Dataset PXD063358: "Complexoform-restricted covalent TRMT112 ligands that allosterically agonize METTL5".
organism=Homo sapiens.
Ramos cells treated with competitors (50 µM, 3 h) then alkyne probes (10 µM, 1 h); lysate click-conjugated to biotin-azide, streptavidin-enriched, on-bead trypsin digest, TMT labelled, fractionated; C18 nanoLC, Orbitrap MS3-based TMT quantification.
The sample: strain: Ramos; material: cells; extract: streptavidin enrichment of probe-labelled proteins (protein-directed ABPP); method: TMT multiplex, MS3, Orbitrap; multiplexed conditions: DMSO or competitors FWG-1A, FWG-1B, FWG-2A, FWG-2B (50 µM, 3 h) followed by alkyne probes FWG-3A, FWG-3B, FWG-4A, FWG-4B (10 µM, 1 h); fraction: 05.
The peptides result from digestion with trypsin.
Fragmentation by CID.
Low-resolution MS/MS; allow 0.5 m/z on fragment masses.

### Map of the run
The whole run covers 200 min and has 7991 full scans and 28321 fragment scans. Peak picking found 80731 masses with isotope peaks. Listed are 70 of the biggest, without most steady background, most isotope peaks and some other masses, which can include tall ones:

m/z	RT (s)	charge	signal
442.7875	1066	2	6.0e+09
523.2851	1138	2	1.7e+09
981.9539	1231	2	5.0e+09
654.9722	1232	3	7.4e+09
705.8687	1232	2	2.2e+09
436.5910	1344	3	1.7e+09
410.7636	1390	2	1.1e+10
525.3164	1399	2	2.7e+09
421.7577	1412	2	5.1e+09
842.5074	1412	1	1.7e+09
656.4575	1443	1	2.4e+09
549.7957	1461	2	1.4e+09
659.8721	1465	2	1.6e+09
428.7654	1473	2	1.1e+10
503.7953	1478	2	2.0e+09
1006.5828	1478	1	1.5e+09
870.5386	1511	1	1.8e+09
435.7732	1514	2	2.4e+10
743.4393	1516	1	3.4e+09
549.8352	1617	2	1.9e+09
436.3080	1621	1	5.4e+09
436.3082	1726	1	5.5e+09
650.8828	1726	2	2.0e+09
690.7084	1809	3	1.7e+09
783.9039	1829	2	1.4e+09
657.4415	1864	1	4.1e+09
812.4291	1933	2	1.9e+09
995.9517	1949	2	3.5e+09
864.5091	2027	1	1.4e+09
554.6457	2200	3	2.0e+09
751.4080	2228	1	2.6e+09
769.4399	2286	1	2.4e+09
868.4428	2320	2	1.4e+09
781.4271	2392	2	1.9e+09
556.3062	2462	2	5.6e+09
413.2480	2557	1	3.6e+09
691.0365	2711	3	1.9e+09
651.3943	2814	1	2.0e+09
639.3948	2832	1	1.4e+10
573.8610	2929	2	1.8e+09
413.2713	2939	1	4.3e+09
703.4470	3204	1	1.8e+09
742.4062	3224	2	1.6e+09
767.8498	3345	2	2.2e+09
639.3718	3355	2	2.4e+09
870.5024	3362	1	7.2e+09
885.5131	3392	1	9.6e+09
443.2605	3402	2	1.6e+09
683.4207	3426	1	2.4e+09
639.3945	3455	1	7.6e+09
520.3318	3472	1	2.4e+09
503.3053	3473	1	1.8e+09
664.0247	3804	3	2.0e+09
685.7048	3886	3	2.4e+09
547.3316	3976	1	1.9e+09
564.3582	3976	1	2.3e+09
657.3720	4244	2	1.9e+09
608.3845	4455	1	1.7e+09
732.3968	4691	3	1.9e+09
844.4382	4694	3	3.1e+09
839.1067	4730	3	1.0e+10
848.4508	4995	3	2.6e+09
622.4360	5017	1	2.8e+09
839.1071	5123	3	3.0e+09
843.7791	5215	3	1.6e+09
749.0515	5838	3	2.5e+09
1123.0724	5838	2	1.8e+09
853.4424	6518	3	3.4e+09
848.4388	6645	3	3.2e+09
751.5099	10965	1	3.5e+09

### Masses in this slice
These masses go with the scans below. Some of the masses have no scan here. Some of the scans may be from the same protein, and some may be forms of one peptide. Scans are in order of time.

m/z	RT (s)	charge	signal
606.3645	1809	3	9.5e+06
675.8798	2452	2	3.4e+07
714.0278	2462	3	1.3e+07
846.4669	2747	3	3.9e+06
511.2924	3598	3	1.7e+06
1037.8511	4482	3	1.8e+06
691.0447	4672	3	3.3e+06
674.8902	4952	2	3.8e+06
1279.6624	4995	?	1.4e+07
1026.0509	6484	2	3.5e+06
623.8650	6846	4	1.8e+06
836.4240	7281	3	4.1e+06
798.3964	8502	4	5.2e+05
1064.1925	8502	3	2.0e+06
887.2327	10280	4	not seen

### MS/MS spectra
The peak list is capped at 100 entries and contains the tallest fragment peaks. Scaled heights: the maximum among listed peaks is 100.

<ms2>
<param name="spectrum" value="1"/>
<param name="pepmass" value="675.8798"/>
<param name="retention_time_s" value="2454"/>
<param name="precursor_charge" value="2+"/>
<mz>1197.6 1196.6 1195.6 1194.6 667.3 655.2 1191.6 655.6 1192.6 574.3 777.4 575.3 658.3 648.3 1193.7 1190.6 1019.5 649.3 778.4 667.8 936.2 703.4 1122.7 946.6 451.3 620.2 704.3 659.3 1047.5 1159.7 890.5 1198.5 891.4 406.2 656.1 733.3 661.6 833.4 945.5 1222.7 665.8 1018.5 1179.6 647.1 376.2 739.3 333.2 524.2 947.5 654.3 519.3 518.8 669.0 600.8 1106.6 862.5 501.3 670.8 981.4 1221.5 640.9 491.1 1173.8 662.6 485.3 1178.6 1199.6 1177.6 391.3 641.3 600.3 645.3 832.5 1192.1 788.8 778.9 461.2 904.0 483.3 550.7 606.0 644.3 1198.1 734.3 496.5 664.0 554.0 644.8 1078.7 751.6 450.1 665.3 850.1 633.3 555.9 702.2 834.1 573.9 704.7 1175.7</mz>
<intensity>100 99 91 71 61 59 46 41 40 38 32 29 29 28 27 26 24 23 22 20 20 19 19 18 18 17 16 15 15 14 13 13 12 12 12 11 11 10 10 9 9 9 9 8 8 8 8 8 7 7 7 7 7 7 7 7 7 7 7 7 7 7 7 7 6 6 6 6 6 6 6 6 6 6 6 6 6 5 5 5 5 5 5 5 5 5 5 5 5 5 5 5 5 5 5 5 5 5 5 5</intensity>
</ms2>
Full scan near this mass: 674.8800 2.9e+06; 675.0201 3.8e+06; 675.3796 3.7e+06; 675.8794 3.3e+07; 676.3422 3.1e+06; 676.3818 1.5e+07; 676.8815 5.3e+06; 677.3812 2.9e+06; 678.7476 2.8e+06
Identified fragments: 333.2 is y3 | 406.2 is b1 | 461.2 is y4 | 501.3 is b2-H2O | 519.3 is b2 | 574.3 is y5 | 648.3 is b3 | 667.3 is parent-H2O^2+ | 703.4 is y6 | 777.4 is b4 | 832.5 is y7 | 890.5 is b5 | 945.5 is y8 | 1018.5 is b6 | 1159.7 is b8-NH3
Peptide call: [TMTpro]-TLEELQSAR
Est. probability: 0.90

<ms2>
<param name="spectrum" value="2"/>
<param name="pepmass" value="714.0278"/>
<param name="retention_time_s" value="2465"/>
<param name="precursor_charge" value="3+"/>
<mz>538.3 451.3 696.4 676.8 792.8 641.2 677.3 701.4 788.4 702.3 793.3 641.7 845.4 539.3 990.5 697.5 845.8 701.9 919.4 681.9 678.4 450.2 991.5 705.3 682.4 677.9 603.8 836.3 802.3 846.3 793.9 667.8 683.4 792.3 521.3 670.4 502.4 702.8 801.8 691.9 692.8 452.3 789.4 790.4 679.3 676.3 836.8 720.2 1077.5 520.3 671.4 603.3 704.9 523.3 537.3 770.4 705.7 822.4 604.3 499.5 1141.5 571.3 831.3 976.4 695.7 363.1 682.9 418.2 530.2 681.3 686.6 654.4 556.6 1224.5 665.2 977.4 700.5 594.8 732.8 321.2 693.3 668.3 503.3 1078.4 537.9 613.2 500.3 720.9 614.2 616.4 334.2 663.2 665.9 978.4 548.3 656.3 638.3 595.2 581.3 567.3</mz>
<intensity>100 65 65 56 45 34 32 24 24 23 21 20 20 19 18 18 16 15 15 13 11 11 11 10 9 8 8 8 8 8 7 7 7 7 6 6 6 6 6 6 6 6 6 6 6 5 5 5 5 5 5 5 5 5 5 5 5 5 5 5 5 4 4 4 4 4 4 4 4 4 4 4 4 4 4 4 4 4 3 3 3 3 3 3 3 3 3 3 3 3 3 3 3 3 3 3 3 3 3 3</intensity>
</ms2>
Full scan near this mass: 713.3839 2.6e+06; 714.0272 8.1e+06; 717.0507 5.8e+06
Identified fragments: 418.2 is b1 | 451.3 is y1 | 452.3 is y1 13C | 520.3 is y2-H2O | 538.3 is y2 | 603.8 is b8-H2O^2+ | 641.2 is b9^2+ | 676.8 is b10^2+ | 701.4 is y3 | 770.4 is y4-H2O | 788.4 is y4 | 789.4 is y4 13C | 792.8 is b12-H2O^2+ | 845.4 is b13^2+ | 919.4 is b5 | 990.5 is b6 | 991.5 is b6 13C | 1077.5 is b7 | 1078.4 is b7 13C | 1224.5 is b8
Peptide call: [TMTpro]-LQDEEASM[Oxidation]GASYSK[TMTpro]
Est. probability: 0.99

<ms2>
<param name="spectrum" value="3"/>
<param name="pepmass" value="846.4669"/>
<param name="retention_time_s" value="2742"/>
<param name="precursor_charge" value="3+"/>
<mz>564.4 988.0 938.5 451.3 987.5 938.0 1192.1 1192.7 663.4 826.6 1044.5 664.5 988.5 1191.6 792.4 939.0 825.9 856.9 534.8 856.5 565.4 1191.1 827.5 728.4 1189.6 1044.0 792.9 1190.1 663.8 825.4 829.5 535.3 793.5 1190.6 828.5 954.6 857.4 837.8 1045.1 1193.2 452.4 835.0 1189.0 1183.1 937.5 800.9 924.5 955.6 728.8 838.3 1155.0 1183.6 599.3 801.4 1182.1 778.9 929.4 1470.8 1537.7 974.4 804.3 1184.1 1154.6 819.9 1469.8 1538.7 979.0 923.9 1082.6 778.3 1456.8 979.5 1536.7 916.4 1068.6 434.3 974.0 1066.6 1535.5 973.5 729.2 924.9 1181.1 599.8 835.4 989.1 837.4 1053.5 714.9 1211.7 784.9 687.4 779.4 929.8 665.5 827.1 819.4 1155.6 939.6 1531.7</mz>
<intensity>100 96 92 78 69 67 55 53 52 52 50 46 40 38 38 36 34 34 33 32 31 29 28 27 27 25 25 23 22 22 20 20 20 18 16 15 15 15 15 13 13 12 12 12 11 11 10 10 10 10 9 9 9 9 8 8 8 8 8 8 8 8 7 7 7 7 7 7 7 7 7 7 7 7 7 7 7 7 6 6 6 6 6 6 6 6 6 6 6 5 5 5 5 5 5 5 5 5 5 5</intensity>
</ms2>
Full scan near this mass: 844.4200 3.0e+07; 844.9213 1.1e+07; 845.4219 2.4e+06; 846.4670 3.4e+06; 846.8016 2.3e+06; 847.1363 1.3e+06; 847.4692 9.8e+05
Identified fragments: 451.3 is y1 | 452.4 is y1 13C | 534.8 is b4^2+ | 564.4 is y2 | 565.4 is y2 13C | 599.3 is b5^2+ | 663.4 is y3 | 663.8 is b6^2+ | 728.4 is b7^2+ | 792.4 is b8^2+ | 826.6 is y4 | 856.9 is b9^2+ | 938.5 is b10^2+ | 954.6 is y5 | 955.6 is y5 13C | 987.5 is b11^2+ | 1044.5 is b12^2+ | 1068.6 is b4 | 1082.6 is y6 | 1211.7 is y7 | 1469.8 is y9 | 1470.8 is y9 13C
Peptide call: [TMTpro]-EK[TMTpro]SDEEEQQYVIK[TMTpro]
Est. probability: 0.99

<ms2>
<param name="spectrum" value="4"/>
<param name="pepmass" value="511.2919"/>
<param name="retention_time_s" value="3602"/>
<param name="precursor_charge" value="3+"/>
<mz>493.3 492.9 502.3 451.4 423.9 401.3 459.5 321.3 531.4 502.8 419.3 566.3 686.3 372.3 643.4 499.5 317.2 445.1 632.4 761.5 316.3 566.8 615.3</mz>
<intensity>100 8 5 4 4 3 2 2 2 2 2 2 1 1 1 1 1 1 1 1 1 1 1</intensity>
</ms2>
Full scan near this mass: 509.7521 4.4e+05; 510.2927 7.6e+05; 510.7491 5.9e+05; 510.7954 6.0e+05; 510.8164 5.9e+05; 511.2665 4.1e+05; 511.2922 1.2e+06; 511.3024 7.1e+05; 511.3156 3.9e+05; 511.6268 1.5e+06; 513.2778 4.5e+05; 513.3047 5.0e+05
Identified fragments: 401.3 is y3 | 643.4 is y5
Peptide call: [TMTpro]-LITEQELPER
Est. probability: 0.90

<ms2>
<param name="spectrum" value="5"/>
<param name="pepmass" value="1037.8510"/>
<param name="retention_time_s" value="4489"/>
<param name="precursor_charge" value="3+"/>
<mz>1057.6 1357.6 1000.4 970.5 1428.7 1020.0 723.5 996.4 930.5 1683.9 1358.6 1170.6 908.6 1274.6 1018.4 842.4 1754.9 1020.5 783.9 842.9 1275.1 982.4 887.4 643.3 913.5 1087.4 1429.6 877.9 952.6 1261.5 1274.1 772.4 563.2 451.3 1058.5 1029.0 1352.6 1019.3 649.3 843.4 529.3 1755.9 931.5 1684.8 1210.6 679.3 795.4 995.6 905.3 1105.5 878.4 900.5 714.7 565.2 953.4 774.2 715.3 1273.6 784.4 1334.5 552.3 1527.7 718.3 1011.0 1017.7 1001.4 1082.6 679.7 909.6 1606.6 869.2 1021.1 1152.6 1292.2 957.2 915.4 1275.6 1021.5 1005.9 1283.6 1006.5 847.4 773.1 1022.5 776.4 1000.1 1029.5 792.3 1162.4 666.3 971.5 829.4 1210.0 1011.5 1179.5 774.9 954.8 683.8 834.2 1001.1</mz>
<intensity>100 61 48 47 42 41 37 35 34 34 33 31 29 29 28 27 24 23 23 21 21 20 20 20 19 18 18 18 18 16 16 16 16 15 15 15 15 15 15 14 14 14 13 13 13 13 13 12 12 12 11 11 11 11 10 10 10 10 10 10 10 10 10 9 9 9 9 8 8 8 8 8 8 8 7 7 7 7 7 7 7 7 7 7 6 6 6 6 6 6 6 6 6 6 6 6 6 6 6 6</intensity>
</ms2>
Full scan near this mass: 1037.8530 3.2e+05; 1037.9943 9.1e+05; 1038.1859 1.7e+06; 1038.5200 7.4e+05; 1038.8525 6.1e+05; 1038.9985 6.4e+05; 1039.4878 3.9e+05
Identified fragments: 529.3 is y4 | 563.2 is b2-H2O | 643.3 is y5 | 679.3 is y13^2+ | 714.7 is y14^2+ | 772.4 is y6 | 795.4 is b4 | 842.4 is b13^2+ | 877.9 is b14^2+ | 908.6 is b5 | 909.6 is b5 13C | 930.5 is y8 | 931.5 is y8 13C | 995.6 is b6 | 1006.5 is y20-H2O^2+ | 1011.5 is y9-H2O | 1029.5 is y9 | 1082.6 is b7 | 1170.6 is b21^2+ | 1210.6 is b8 | 1292.2 is b23^2+ | 1357.6 is y13 | 1358.6 is y13 13C | 1428.7 is y14 | 1429.6 is y14 13C | 1527.7 is y15 | 1683.9 is b13 | 1684.8 is b13 13C | 1754.9 is b14 | 1755.9 is b14 13C
Peptide call: [TMTpro]-EM[Oxidation]TLLSSQSSSLVAPSGSVSAENPEQR
Est. probability: 0.99

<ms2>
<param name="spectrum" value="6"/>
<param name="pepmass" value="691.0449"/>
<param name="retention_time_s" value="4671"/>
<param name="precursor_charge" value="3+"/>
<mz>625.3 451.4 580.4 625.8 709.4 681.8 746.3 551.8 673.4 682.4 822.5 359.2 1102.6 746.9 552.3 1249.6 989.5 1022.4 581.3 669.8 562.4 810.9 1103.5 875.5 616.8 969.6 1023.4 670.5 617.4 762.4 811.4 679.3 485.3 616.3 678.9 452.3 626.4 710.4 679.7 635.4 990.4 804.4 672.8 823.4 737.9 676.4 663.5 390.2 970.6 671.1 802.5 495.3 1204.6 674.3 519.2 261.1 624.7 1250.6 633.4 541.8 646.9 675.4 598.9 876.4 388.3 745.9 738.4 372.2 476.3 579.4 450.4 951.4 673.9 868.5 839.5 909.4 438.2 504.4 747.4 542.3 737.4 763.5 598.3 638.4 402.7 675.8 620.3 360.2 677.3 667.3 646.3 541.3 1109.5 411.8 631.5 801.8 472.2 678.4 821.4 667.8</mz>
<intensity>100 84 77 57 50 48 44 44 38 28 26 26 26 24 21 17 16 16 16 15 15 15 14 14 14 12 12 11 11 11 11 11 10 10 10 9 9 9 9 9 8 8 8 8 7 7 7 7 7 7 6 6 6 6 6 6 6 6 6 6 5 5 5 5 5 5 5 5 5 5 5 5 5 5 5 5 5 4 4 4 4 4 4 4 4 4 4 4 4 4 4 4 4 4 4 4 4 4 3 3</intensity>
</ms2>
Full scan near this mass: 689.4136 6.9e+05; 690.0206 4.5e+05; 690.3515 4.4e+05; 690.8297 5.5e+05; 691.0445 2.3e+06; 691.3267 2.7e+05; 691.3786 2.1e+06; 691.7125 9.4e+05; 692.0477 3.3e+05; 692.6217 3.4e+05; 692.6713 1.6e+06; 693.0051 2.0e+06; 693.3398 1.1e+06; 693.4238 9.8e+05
Identified fragments: 451.4 is y1 | 452.3 is y1 13C | 476.3 is a2 | 485.3 is y5^2+ | 495.3 is b6^2+ | 504.4 is b2 | 541.8 is y6^2+ | 551.8 is b7^2+ | 562.4 is y2-H2O | 580.4 is y2 | 581.3 is y2 13C | 598.9 is y7^2+ | 616.3 is b3-NH3 or b8-H2O^2+ | 625.3 is b8^2+ | 633.4 is b3 | 681.8 is b9^2+ | 709.4 is y3 | 710.4 is y3 13C | 746.3 is b10^2+ | 762.4 is b4 | 763.5 is b4 13C | 804.4 is y4-H2O | 810.9 is b11^2+ | 822.5 is y4 | 823.4 is y4 13C | 875.5 is b5 | 876.4 is b5 13C | 969.6 is y5 | 970.6 is y5 13C | 989.5 is b6 | 990.4 is b6 13C | 1102.6 is b7 | 1103.5 is b7 13C | 1249.6 is b8 | 1250.6 is b8 13C
Peptide call: [TMTpro]-AQEELNLM[Oxidation]LEEK[TMTpro]
Est. probability: 0.99

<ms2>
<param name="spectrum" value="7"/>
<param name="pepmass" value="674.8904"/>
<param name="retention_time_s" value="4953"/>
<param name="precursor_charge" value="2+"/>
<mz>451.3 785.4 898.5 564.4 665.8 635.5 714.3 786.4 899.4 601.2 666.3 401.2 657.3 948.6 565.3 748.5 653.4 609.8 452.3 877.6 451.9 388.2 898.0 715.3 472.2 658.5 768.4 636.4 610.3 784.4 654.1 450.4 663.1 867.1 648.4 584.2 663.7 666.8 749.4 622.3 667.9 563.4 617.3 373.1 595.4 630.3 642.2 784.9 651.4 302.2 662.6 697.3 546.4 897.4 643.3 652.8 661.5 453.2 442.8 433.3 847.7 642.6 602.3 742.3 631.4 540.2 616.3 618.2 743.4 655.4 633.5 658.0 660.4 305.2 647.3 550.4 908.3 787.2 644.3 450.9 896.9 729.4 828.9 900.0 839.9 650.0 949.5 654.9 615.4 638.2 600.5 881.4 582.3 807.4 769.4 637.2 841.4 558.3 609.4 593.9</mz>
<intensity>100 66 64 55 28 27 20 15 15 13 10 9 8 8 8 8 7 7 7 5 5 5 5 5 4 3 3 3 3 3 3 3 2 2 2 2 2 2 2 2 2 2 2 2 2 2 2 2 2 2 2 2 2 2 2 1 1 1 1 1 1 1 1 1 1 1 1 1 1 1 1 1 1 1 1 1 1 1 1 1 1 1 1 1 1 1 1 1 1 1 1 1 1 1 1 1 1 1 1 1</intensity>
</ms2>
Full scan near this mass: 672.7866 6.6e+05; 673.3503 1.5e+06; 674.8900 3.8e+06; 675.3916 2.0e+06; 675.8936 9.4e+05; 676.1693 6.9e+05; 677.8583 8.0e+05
Identified fragments: 451.3 is y1 | 472.2 is b4 | 564.4 is y2 | 565.3 is y2 13C | 584.2 is b5-NH3 | 601.2 is b5 | 602.3 is b5 13C | 635.5 is y3 | 636.4 is y3 13C | 665.8 is parent-H2O^2+ | 714.3 is b6 | 715.3 is b6 13C | 748.5 is y4 | 749.4 is y4 13C | 768.4 is b7-NH3 | 769.4 is b7-NH3 13C | 785.4 is b7 | 786.4 is b7 13C | 877.6 is y5 | 898.5 is b8 | 899.4 is b8 13C
Peptide call: AERDELAIK[TMTpro]
Est. probability: 0.99

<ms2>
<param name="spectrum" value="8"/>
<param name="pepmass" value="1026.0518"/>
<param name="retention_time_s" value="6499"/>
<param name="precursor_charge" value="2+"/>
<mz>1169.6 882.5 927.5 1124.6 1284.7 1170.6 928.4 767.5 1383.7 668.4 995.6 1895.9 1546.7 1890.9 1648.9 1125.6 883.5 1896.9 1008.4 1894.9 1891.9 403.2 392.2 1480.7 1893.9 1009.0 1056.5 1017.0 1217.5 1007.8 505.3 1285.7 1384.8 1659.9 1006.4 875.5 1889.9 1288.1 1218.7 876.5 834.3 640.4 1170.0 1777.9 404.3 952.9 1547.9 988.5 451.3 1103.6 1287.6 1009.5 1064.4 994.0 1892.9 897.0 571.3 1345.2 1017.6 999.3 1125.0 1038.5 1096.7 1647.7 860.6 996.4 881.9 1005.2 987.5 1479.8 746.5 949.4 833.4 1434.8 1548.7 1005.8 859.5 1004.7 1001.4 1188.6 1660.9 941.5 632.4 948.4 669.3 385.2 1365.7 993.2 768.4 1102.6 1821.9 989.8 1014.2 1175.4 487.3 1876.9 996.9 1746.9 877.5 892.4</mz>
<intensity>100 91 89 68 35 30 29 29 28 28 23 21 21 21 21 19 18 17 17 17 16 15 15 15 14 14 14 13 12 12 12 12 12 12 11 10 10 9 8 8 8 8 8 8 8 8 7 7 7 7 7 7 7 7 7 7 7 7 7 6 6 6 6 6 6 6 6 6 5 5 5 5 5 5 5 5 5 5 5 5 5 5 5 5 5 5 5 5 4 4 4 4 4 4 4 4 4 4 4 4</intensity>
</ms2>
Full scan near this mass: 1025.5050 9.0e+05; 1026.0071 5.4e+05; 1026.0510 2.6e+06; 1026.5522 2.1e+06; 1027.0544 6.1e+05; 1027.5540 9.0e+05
Identified fragments: none
Peptide call: unknown

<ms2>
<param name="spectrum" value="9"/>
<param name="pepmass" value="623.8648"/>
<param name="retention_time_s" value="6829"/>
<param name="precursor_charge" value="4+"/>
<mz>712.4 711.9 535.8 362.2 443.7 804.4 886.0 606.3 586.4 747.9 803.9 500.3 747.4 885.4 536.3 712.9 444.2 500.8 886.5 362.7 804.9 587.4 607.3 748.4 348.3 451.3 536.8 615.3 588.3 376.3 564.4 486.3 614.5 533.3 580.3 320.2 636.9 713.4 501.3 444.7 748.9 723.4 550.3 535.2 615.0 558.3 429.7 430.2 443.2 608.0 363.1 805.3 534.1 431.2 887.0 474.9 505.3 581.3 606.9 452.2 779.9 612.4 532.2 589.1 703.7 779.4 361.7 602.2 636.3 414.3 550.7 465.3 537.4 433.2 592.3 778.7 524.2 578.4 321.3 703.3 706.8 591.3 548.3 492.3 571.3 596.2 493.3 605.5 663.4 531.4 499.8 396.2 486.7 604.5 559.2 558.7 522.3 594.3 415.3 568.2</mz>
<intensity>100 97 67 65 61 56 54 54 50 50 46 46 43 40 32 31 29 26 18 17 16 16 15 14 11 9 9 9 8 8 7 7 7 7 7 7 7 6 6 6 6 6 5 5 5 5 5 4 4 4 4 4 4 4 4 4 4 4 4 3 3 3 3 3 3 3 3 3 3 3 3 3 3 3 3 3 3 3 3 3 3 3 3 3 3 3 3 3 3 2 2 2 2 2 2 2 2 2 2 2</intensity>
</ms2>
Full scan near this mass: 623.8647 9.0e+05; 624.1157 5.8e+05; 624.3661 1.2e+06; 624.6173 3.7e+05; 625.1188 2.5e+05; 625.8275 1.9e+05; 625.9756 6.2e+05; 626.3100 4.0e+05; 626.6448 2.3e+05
Identified fragments: 348.3 is a1 | 362.2 is b4^2+ | 376.3 is b1 | 414.3 is y4 | 443.7 is b5^2+ | 500.3 is b6^2+ | 535.8 is b7^2+ | 586.4 is b3 | 587.4 is b3 13C | 712.4 is y13^2+ | 723.4 is b4 | 747.9 is y14^2+ | 804.4 is y15^2+ | 886.0 is y16^2+
Peptide call: [TMTpro]-APLHYLAPLLSNLSQRPAAR
Est. probability: 0.99

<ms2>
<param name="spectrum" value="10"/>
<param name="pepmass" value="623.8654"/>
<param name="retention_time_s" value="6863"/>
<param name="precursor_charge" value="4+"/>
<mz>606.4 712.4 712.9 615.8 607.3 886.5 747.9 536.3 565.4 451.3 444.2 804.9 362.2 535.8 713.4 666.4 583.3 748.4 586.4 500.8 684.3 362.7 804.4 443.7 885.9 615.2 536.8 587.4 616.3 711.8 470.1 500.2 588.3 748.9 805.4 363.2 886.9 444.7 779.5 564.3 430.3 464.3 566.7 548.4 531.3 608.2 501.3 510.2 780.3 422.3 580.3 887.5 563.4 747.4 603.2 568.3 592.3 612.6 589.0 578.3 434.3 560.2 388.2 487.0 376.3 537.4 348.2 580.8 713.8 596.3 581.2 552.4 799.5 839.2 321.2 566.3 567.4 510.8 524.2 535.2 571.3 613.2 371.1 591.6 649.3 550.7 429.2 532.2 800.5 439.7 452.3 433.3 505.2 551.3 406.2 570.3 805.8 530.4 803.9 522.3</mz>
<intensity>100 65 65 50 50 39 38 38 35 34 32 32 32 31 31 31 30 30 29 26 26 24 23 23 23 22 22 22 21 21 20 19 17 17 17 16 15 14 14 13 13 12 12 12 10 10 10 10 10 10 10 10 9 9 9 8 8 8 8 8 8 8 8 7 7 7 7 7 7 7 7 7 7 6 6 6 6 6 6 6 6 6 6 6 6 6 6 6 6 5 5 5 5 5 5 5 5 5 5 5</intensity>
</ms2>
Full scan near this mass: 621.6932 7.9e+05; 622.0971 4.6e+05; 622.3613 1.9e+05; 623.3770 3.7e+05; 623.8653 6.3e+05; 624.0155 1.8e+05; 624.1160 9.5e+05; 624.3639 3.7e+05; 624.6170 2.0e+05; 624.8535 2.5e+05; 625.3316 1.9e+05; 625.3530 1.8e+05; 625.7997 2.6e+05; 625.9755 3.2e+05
The same precursor as scan 9. Recurring here: that scan's b1, b3, b4^2+, b5^2+, b7^2+, y13^2+ and y14^2+.
Identified fragments: 362.2 is b4^2+ | 376.3 is b1 | 443.7 is b5^2+ | 535.8 is b7^2+ | 570.3 is y5 | 586.4 is b3 | 712.4 is y13^2+ | 747.9 is y14^2+ | 886.5 is b5
Peptide call: [TMTpro]-APLHYLAPLLSNLSQRPAAR
Est. probability: 0.90

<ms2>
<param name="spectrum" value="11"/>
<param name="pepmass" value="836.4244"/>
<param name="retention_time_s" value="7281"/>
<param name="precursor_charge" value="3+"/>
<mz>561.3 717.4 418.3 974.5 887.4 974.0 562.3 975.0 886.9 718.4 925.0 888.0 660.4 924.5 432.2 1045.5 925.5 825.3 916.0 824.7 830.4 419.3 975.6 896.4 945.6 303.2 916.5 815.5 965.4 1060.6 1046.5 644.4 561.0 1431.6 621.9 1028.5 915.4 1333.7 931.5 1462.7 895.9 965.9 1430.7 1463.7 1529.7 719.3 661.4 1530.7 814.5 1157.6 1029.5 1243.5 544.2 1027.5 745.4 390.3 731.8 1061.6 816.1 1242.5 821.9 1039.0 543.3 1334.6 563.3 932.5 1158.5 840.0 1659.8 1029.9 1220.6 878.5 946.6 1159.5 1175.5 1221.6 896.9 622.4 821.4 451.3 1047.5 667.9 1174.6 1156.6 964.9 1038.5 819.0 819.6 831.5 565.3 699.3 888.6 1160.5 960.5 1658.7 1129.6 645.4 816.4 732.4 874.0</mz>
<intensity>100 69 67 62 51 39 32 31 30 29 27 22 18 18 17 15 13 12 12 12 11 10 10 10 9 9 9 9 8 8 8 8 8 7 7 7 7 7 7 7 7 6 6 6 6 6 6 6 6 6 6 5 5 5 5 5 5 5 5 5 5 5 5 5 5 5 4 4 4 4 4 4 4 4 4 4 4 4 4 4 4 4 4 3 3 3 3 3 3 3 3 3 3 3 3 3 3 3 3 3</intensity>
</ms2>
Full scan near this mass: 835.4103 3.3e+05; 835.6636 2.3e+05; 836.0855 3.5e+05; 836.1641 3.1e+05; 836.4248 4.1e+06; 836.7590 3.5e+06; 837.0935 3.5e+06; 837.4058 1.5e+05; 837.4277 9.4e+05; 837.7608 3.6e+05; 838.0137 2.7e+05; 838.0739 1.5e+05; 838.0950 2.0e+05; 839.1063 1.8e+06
Identified fragments: 303.2 is y2 | 390.3 is a1 | 418.3 is b1 | 419.3 is b1 13C | 432.2 is y3 | 543.3 is y4-H2O | 561.3 is y4 | 562.3 is y4 13C | 660.4 is y5 | 661.4 is y5 13C | 699.3 is y6-H2O | 717.4 is y6 | 718.4 is y6 13C | 745.4 is b4 | 814.5 is b5-H2O | 830.4 is y7 | 831.5 is y7 13C | 887.4 is b13-H2O^2+ | 896.4 is b13^2+ | 916.0 is b14-H2O^2+ or b14-NH3^2+ | 925.0 is b14^2+ | 931.5 is y8 | 945.6 is b6 | 946.6 is b6 13C | 974.5 is b15^2+ | 1028.5 is y9-NH3 | 1029.5 is y9-NH3 13C | 1038.5 is b16^2+ | 1045.5 is y9 or y18^2+ | 1060.6 is b7 | 1061.6 is b7 13C | 1156.6 is y10-H2O | 1174.6 is y10 | 1220.6 is b8 | 1221.6 is b8 13C | 1333.7 is b9 | 1334.6 is b9 13C | 1430.7 is y12-NH3 | 1462.7 is b10 | 1463.7 is b10 13C
Peptide call: [TMTpro]-IPETSLDC[Carbamidomethyl]LENTLGVEEQR
Est. probability: 0.99

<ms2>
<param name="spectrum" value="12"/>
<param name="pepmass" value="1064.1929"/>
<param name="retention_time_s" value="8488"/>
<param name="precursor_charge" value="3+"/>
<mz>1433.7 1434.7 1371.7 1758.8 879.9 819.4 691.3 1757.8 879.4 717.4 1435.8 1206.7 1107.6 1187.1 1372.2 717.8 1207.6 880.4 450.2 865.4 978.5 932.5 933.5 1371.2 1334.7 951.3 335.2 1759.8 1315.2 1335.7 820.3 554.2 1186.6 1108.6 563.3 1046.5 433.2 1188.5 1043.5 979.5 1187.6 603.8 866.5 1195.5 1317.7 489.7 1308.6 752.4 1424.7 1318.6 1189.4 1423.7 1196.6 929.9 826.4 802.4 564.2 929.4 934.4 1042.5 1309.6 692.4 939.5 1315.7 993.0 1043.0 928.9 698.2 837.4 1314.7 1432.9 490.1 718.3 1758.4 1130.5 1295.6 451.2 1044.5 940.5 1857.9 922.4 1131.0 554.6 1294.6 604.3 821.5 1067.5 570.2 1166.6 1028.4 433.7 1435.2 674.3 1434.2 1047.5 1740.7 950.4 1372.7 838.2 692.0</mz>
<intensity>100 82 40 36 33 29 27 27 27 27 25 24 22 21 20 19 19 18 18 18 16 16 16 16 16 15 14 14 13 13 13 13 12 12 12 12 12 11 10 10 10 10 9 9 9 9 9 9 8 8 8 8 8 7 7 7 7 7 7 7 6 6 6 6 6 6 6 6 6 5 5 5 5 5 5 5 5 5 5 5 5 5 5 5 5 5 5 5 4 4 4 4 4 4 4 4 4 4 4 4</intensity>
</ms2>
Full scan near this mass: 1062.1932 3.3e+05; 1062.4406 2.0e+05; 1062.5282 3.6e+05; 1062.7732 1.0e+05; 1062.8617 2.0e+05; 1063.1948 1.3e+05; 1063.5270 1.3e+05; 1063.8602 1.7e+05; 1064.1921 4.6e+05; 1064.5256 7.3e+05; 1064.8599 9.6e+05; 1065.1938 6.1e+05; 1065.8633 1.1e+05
Identified fragments: 335.2 is y2 | 433.2 is y3-NH3 or b5^2+ | 450.2 is y3 | 451.2 is y3 13C | 563.3 is y4 | 674.3 is y5-NH3 | 691.3 is y5 | 717.4 is b10^2+ | 752.4 is b4 | 802.4 is y6-NH3 | 819.4 is y6 | 820.3 is y6 13C | 837.4 is a5 | 865.4 is b5 | 866.5 is b5 13C | 879.9 is y14^2+ | 932.5 is y7 | 978.5 is b6 | 979.5 is b6 13C | 1043.0 is y17^2+ | 1043.5 is y8-NH3 | 1044.5 is y8-NH3 13C | 1107.6 is b7 | 1108.6 is b7 13C | 1187.1 is b18^2+ | 1188.5 is y9 | 1189.4 is y9 13C | 1206.7 is b8 | 1207.6 is b8 13C | 1314.7 is b20^2+ | 1317.7 is y10 or b9-NH3 | 1334.7 is b9 | 1335.7 is b9 13C | 1371.7 is b21^2+ | 1433.7 is b10 | 1757.8 is y14
Peptide call: [TMTpro]-GM[Oxidation]ENLLEVQVPEDVEQQLQQLDC[Carbamidomethyl]R
Est. probability: 0.99

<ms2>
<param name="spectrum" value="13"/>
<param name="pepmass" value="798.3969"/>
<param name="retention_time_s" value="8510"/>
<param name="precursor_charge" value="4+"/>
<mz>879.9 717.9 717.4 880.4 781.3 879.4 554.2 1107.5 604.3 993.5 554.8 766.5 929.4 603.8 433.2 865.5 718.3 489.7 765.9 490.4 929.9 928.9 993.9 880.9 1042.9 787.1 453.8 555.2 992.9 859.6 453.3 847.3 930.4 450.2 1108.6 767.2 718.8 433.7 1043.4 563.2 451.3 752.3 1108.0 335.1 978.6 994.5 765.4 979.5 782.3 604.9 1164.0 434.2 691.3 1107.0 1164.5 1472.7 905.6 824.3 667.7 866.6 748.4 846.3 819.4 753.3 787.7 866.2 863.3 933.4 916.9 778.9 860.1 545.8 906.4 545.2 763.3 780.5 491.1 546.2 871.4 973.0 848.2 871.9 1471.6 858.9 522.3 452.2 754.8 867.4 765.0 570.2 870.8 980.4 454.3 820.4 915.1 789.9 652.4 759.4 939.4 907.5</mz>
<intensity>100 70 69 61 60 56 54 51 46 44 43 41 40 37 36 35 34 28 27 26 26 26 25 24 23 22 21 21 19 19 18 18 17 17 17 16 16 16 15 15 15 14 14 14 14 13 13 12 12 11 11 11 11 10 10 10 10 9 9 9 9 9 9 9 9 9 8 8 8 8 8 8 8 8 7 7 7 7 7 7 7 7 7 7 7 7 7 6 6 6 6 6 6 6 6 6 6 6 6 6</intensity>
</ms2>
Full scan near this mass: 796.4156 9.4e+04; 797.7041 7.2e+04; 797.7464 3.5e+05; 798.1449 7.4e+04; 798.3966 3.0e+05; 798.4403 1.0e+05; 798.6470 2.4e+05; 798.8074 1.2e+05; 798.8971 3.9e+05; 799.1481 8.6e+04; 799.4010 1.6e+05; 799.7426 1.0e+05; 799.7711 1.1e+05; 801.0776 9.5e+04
Same neutral mass as scan 12, in a different charge state and at about the same time. The peaks in common include that scan's b6, y2, y3, y4, y5, y6, y14^2+ and y17^2+.
Identified fragments: 335.1 is y2 | 433.2 is b5^2+ or y3-NH3 | 450.2 is y3 | 545.2 is y4-H2O | 563.2 is y4 | 691.3 is y5 | 752.3 is b4 | 753.3 is b4 13C | 766.5 is y12^2+ | 819.4 is y6 | 820.4 is y6 13C | 865.5 is b5 | 879.9 is y14^2+ | 929.4 is y15^2+ | 978.6 is b6 | 992.9 is y16^2+ or b15-H2O^2+ | 1042.9 is y17^2+ | 1043.4 is y8-NH3 | 1107.0 is y18^2+ | 1164.0 is y19^2+
Peptide call: [TMTpro]-GM[Oxidation]ENLLEVQVPEDVEQQLQQLDC[Carbamidomethyl]R
Est. probability: 0.99

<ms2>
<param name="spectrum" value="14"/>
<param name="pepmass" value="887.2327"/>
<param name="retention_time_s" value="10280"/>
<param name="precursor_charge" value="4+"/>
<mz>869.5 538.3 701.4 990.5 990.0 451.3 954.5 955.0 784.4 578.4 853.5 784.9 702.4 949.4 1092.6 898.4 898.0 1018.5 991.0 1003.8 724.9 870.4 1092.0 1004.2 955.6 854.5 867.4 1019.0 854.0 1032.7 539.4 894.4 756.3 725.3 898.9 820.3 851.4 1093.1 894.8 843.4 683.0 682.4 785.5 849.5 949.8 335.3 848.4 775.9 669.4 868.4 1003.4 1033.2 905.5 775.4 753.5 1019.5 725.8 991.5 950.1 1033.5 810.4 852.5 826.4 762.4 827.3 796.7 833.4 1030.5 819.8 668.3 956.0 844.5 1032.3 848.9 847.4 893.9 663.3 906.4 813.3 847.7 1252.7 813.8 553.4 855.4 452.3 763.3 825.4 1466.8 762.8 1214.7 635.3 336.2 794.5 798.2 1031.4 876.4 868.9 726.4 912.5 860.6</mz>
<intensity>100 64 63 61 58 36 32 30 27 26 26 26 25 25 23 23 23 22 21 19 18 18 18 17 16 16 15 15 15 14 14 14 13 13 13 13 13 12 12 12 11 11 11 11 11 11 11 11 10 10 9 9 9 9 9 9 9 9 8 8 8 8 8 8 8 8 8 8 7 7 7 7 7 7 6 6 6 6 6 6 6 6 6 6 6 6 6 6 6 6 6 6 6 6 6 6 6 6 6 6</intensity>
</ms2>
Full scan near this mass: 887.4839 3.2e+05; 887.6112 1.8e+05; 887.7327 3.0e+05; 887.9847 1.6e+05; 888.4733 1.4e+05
Identified fragments: 451.3 is y1 | 452.3 is y1 13C | 538.3 is y2 | 539.4 is y2 13C | 553.4 is b2 | 682.4 is y9^2+ | 701.4 is y3 | 702.4 is y3 13C | 784.4 is y11^2+ | 848.4 is y4 | 853.5 is b14-H2O^2+ | 876.4 is y13^2+ | 898.4 is b15^2+ | 905.5 is y5 | 906.4 is y5 13C | 954.5 is b16^2+ | 990.5 is b17^2+ | 1018.5 is b18^2+ | 1092.0 is b19^2+ | 1252.7 is b9 | 1466.8 is b11
Peptide call: [TMTpro]-TM[Oxidation]PLTSTSLTIGSLALAGM[Oxidation]PFLTGFYSK[TMTpro]
Est. probability: 0.99

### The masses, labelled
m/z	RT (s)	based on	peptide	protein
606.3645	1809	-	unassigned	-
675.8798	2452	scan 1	[TMTpro]-TLEELQSAR	DNMBP
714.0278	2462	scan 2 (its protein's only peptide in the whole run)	[TMTpro]-LQDEEASM[Oxidation]GASYSK[TMTpro]	FANCD2 (rests on one peptide)
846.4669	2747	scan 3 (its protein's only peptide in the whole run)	[TMTpro]-EK[TMTpro]SDEEEQQYVIK[TMTpro]	ZNF451 (rests on one peptide)
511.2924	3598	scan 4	[TMTpro]-LITEQELPER	DNMBP
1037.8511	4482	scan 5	[TMTpro]-EM[Oxidation]TLLSSQSSSLVAPSGSVSAENPEQR	DNMBP
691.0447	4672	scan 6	[TMTpro]-AQEELNLM[Oxidation]LEEK[TMTpro]	DNMBP
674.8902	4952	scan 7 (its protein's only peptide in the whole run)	AERDELAIK[TMTpro]	CROCC (rests on one peptide)
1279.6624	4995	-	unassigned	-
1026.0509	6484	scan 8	unassigned	-
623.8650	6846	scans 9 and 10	[TMTpro]-APLHYLAPLLSNLSQRPAAR	HGH1
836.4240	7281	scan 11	[TMTpro]-IPETSLDC[Carbamidomethyl]LENTLGVEEQR	DNMBP
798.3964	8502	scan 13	[TMTpro]-GM[Oxidation]ENLLEVQVPEDVEQQLQQLDC[Carbamidomethyl]R	HGH1
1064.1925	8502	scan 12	[TMTpro]-GM[Oxidation]ENLLEVQVPEDVEQQLQQLDC[Carbamidomethyl]R	HGH1
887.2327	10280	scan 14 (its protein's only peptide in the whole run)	[TMTpro]-TM[Oxidation]PLTSTSLTIGSLALAGM[Oxidation]PFLTGFYSK[TMTpro]	MT-ND5 (rests on one peptide)

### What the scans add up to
- Scans 1, 4, 5, 6 and 11: 5 peptides of Dynamin-binding protein (DNMBP, Q6XZF7). These scans cover residues 320-338, 595-604, 711-722, 754-780 and 1146-1154 of its 1577 residues.
- Scans 9, 10, 12 and 13: 2 peptides of Protein HGH1 homolog (HGH1, Q9BTY7). These scans cover residues 171-190 and 346-369 of its 390 residues.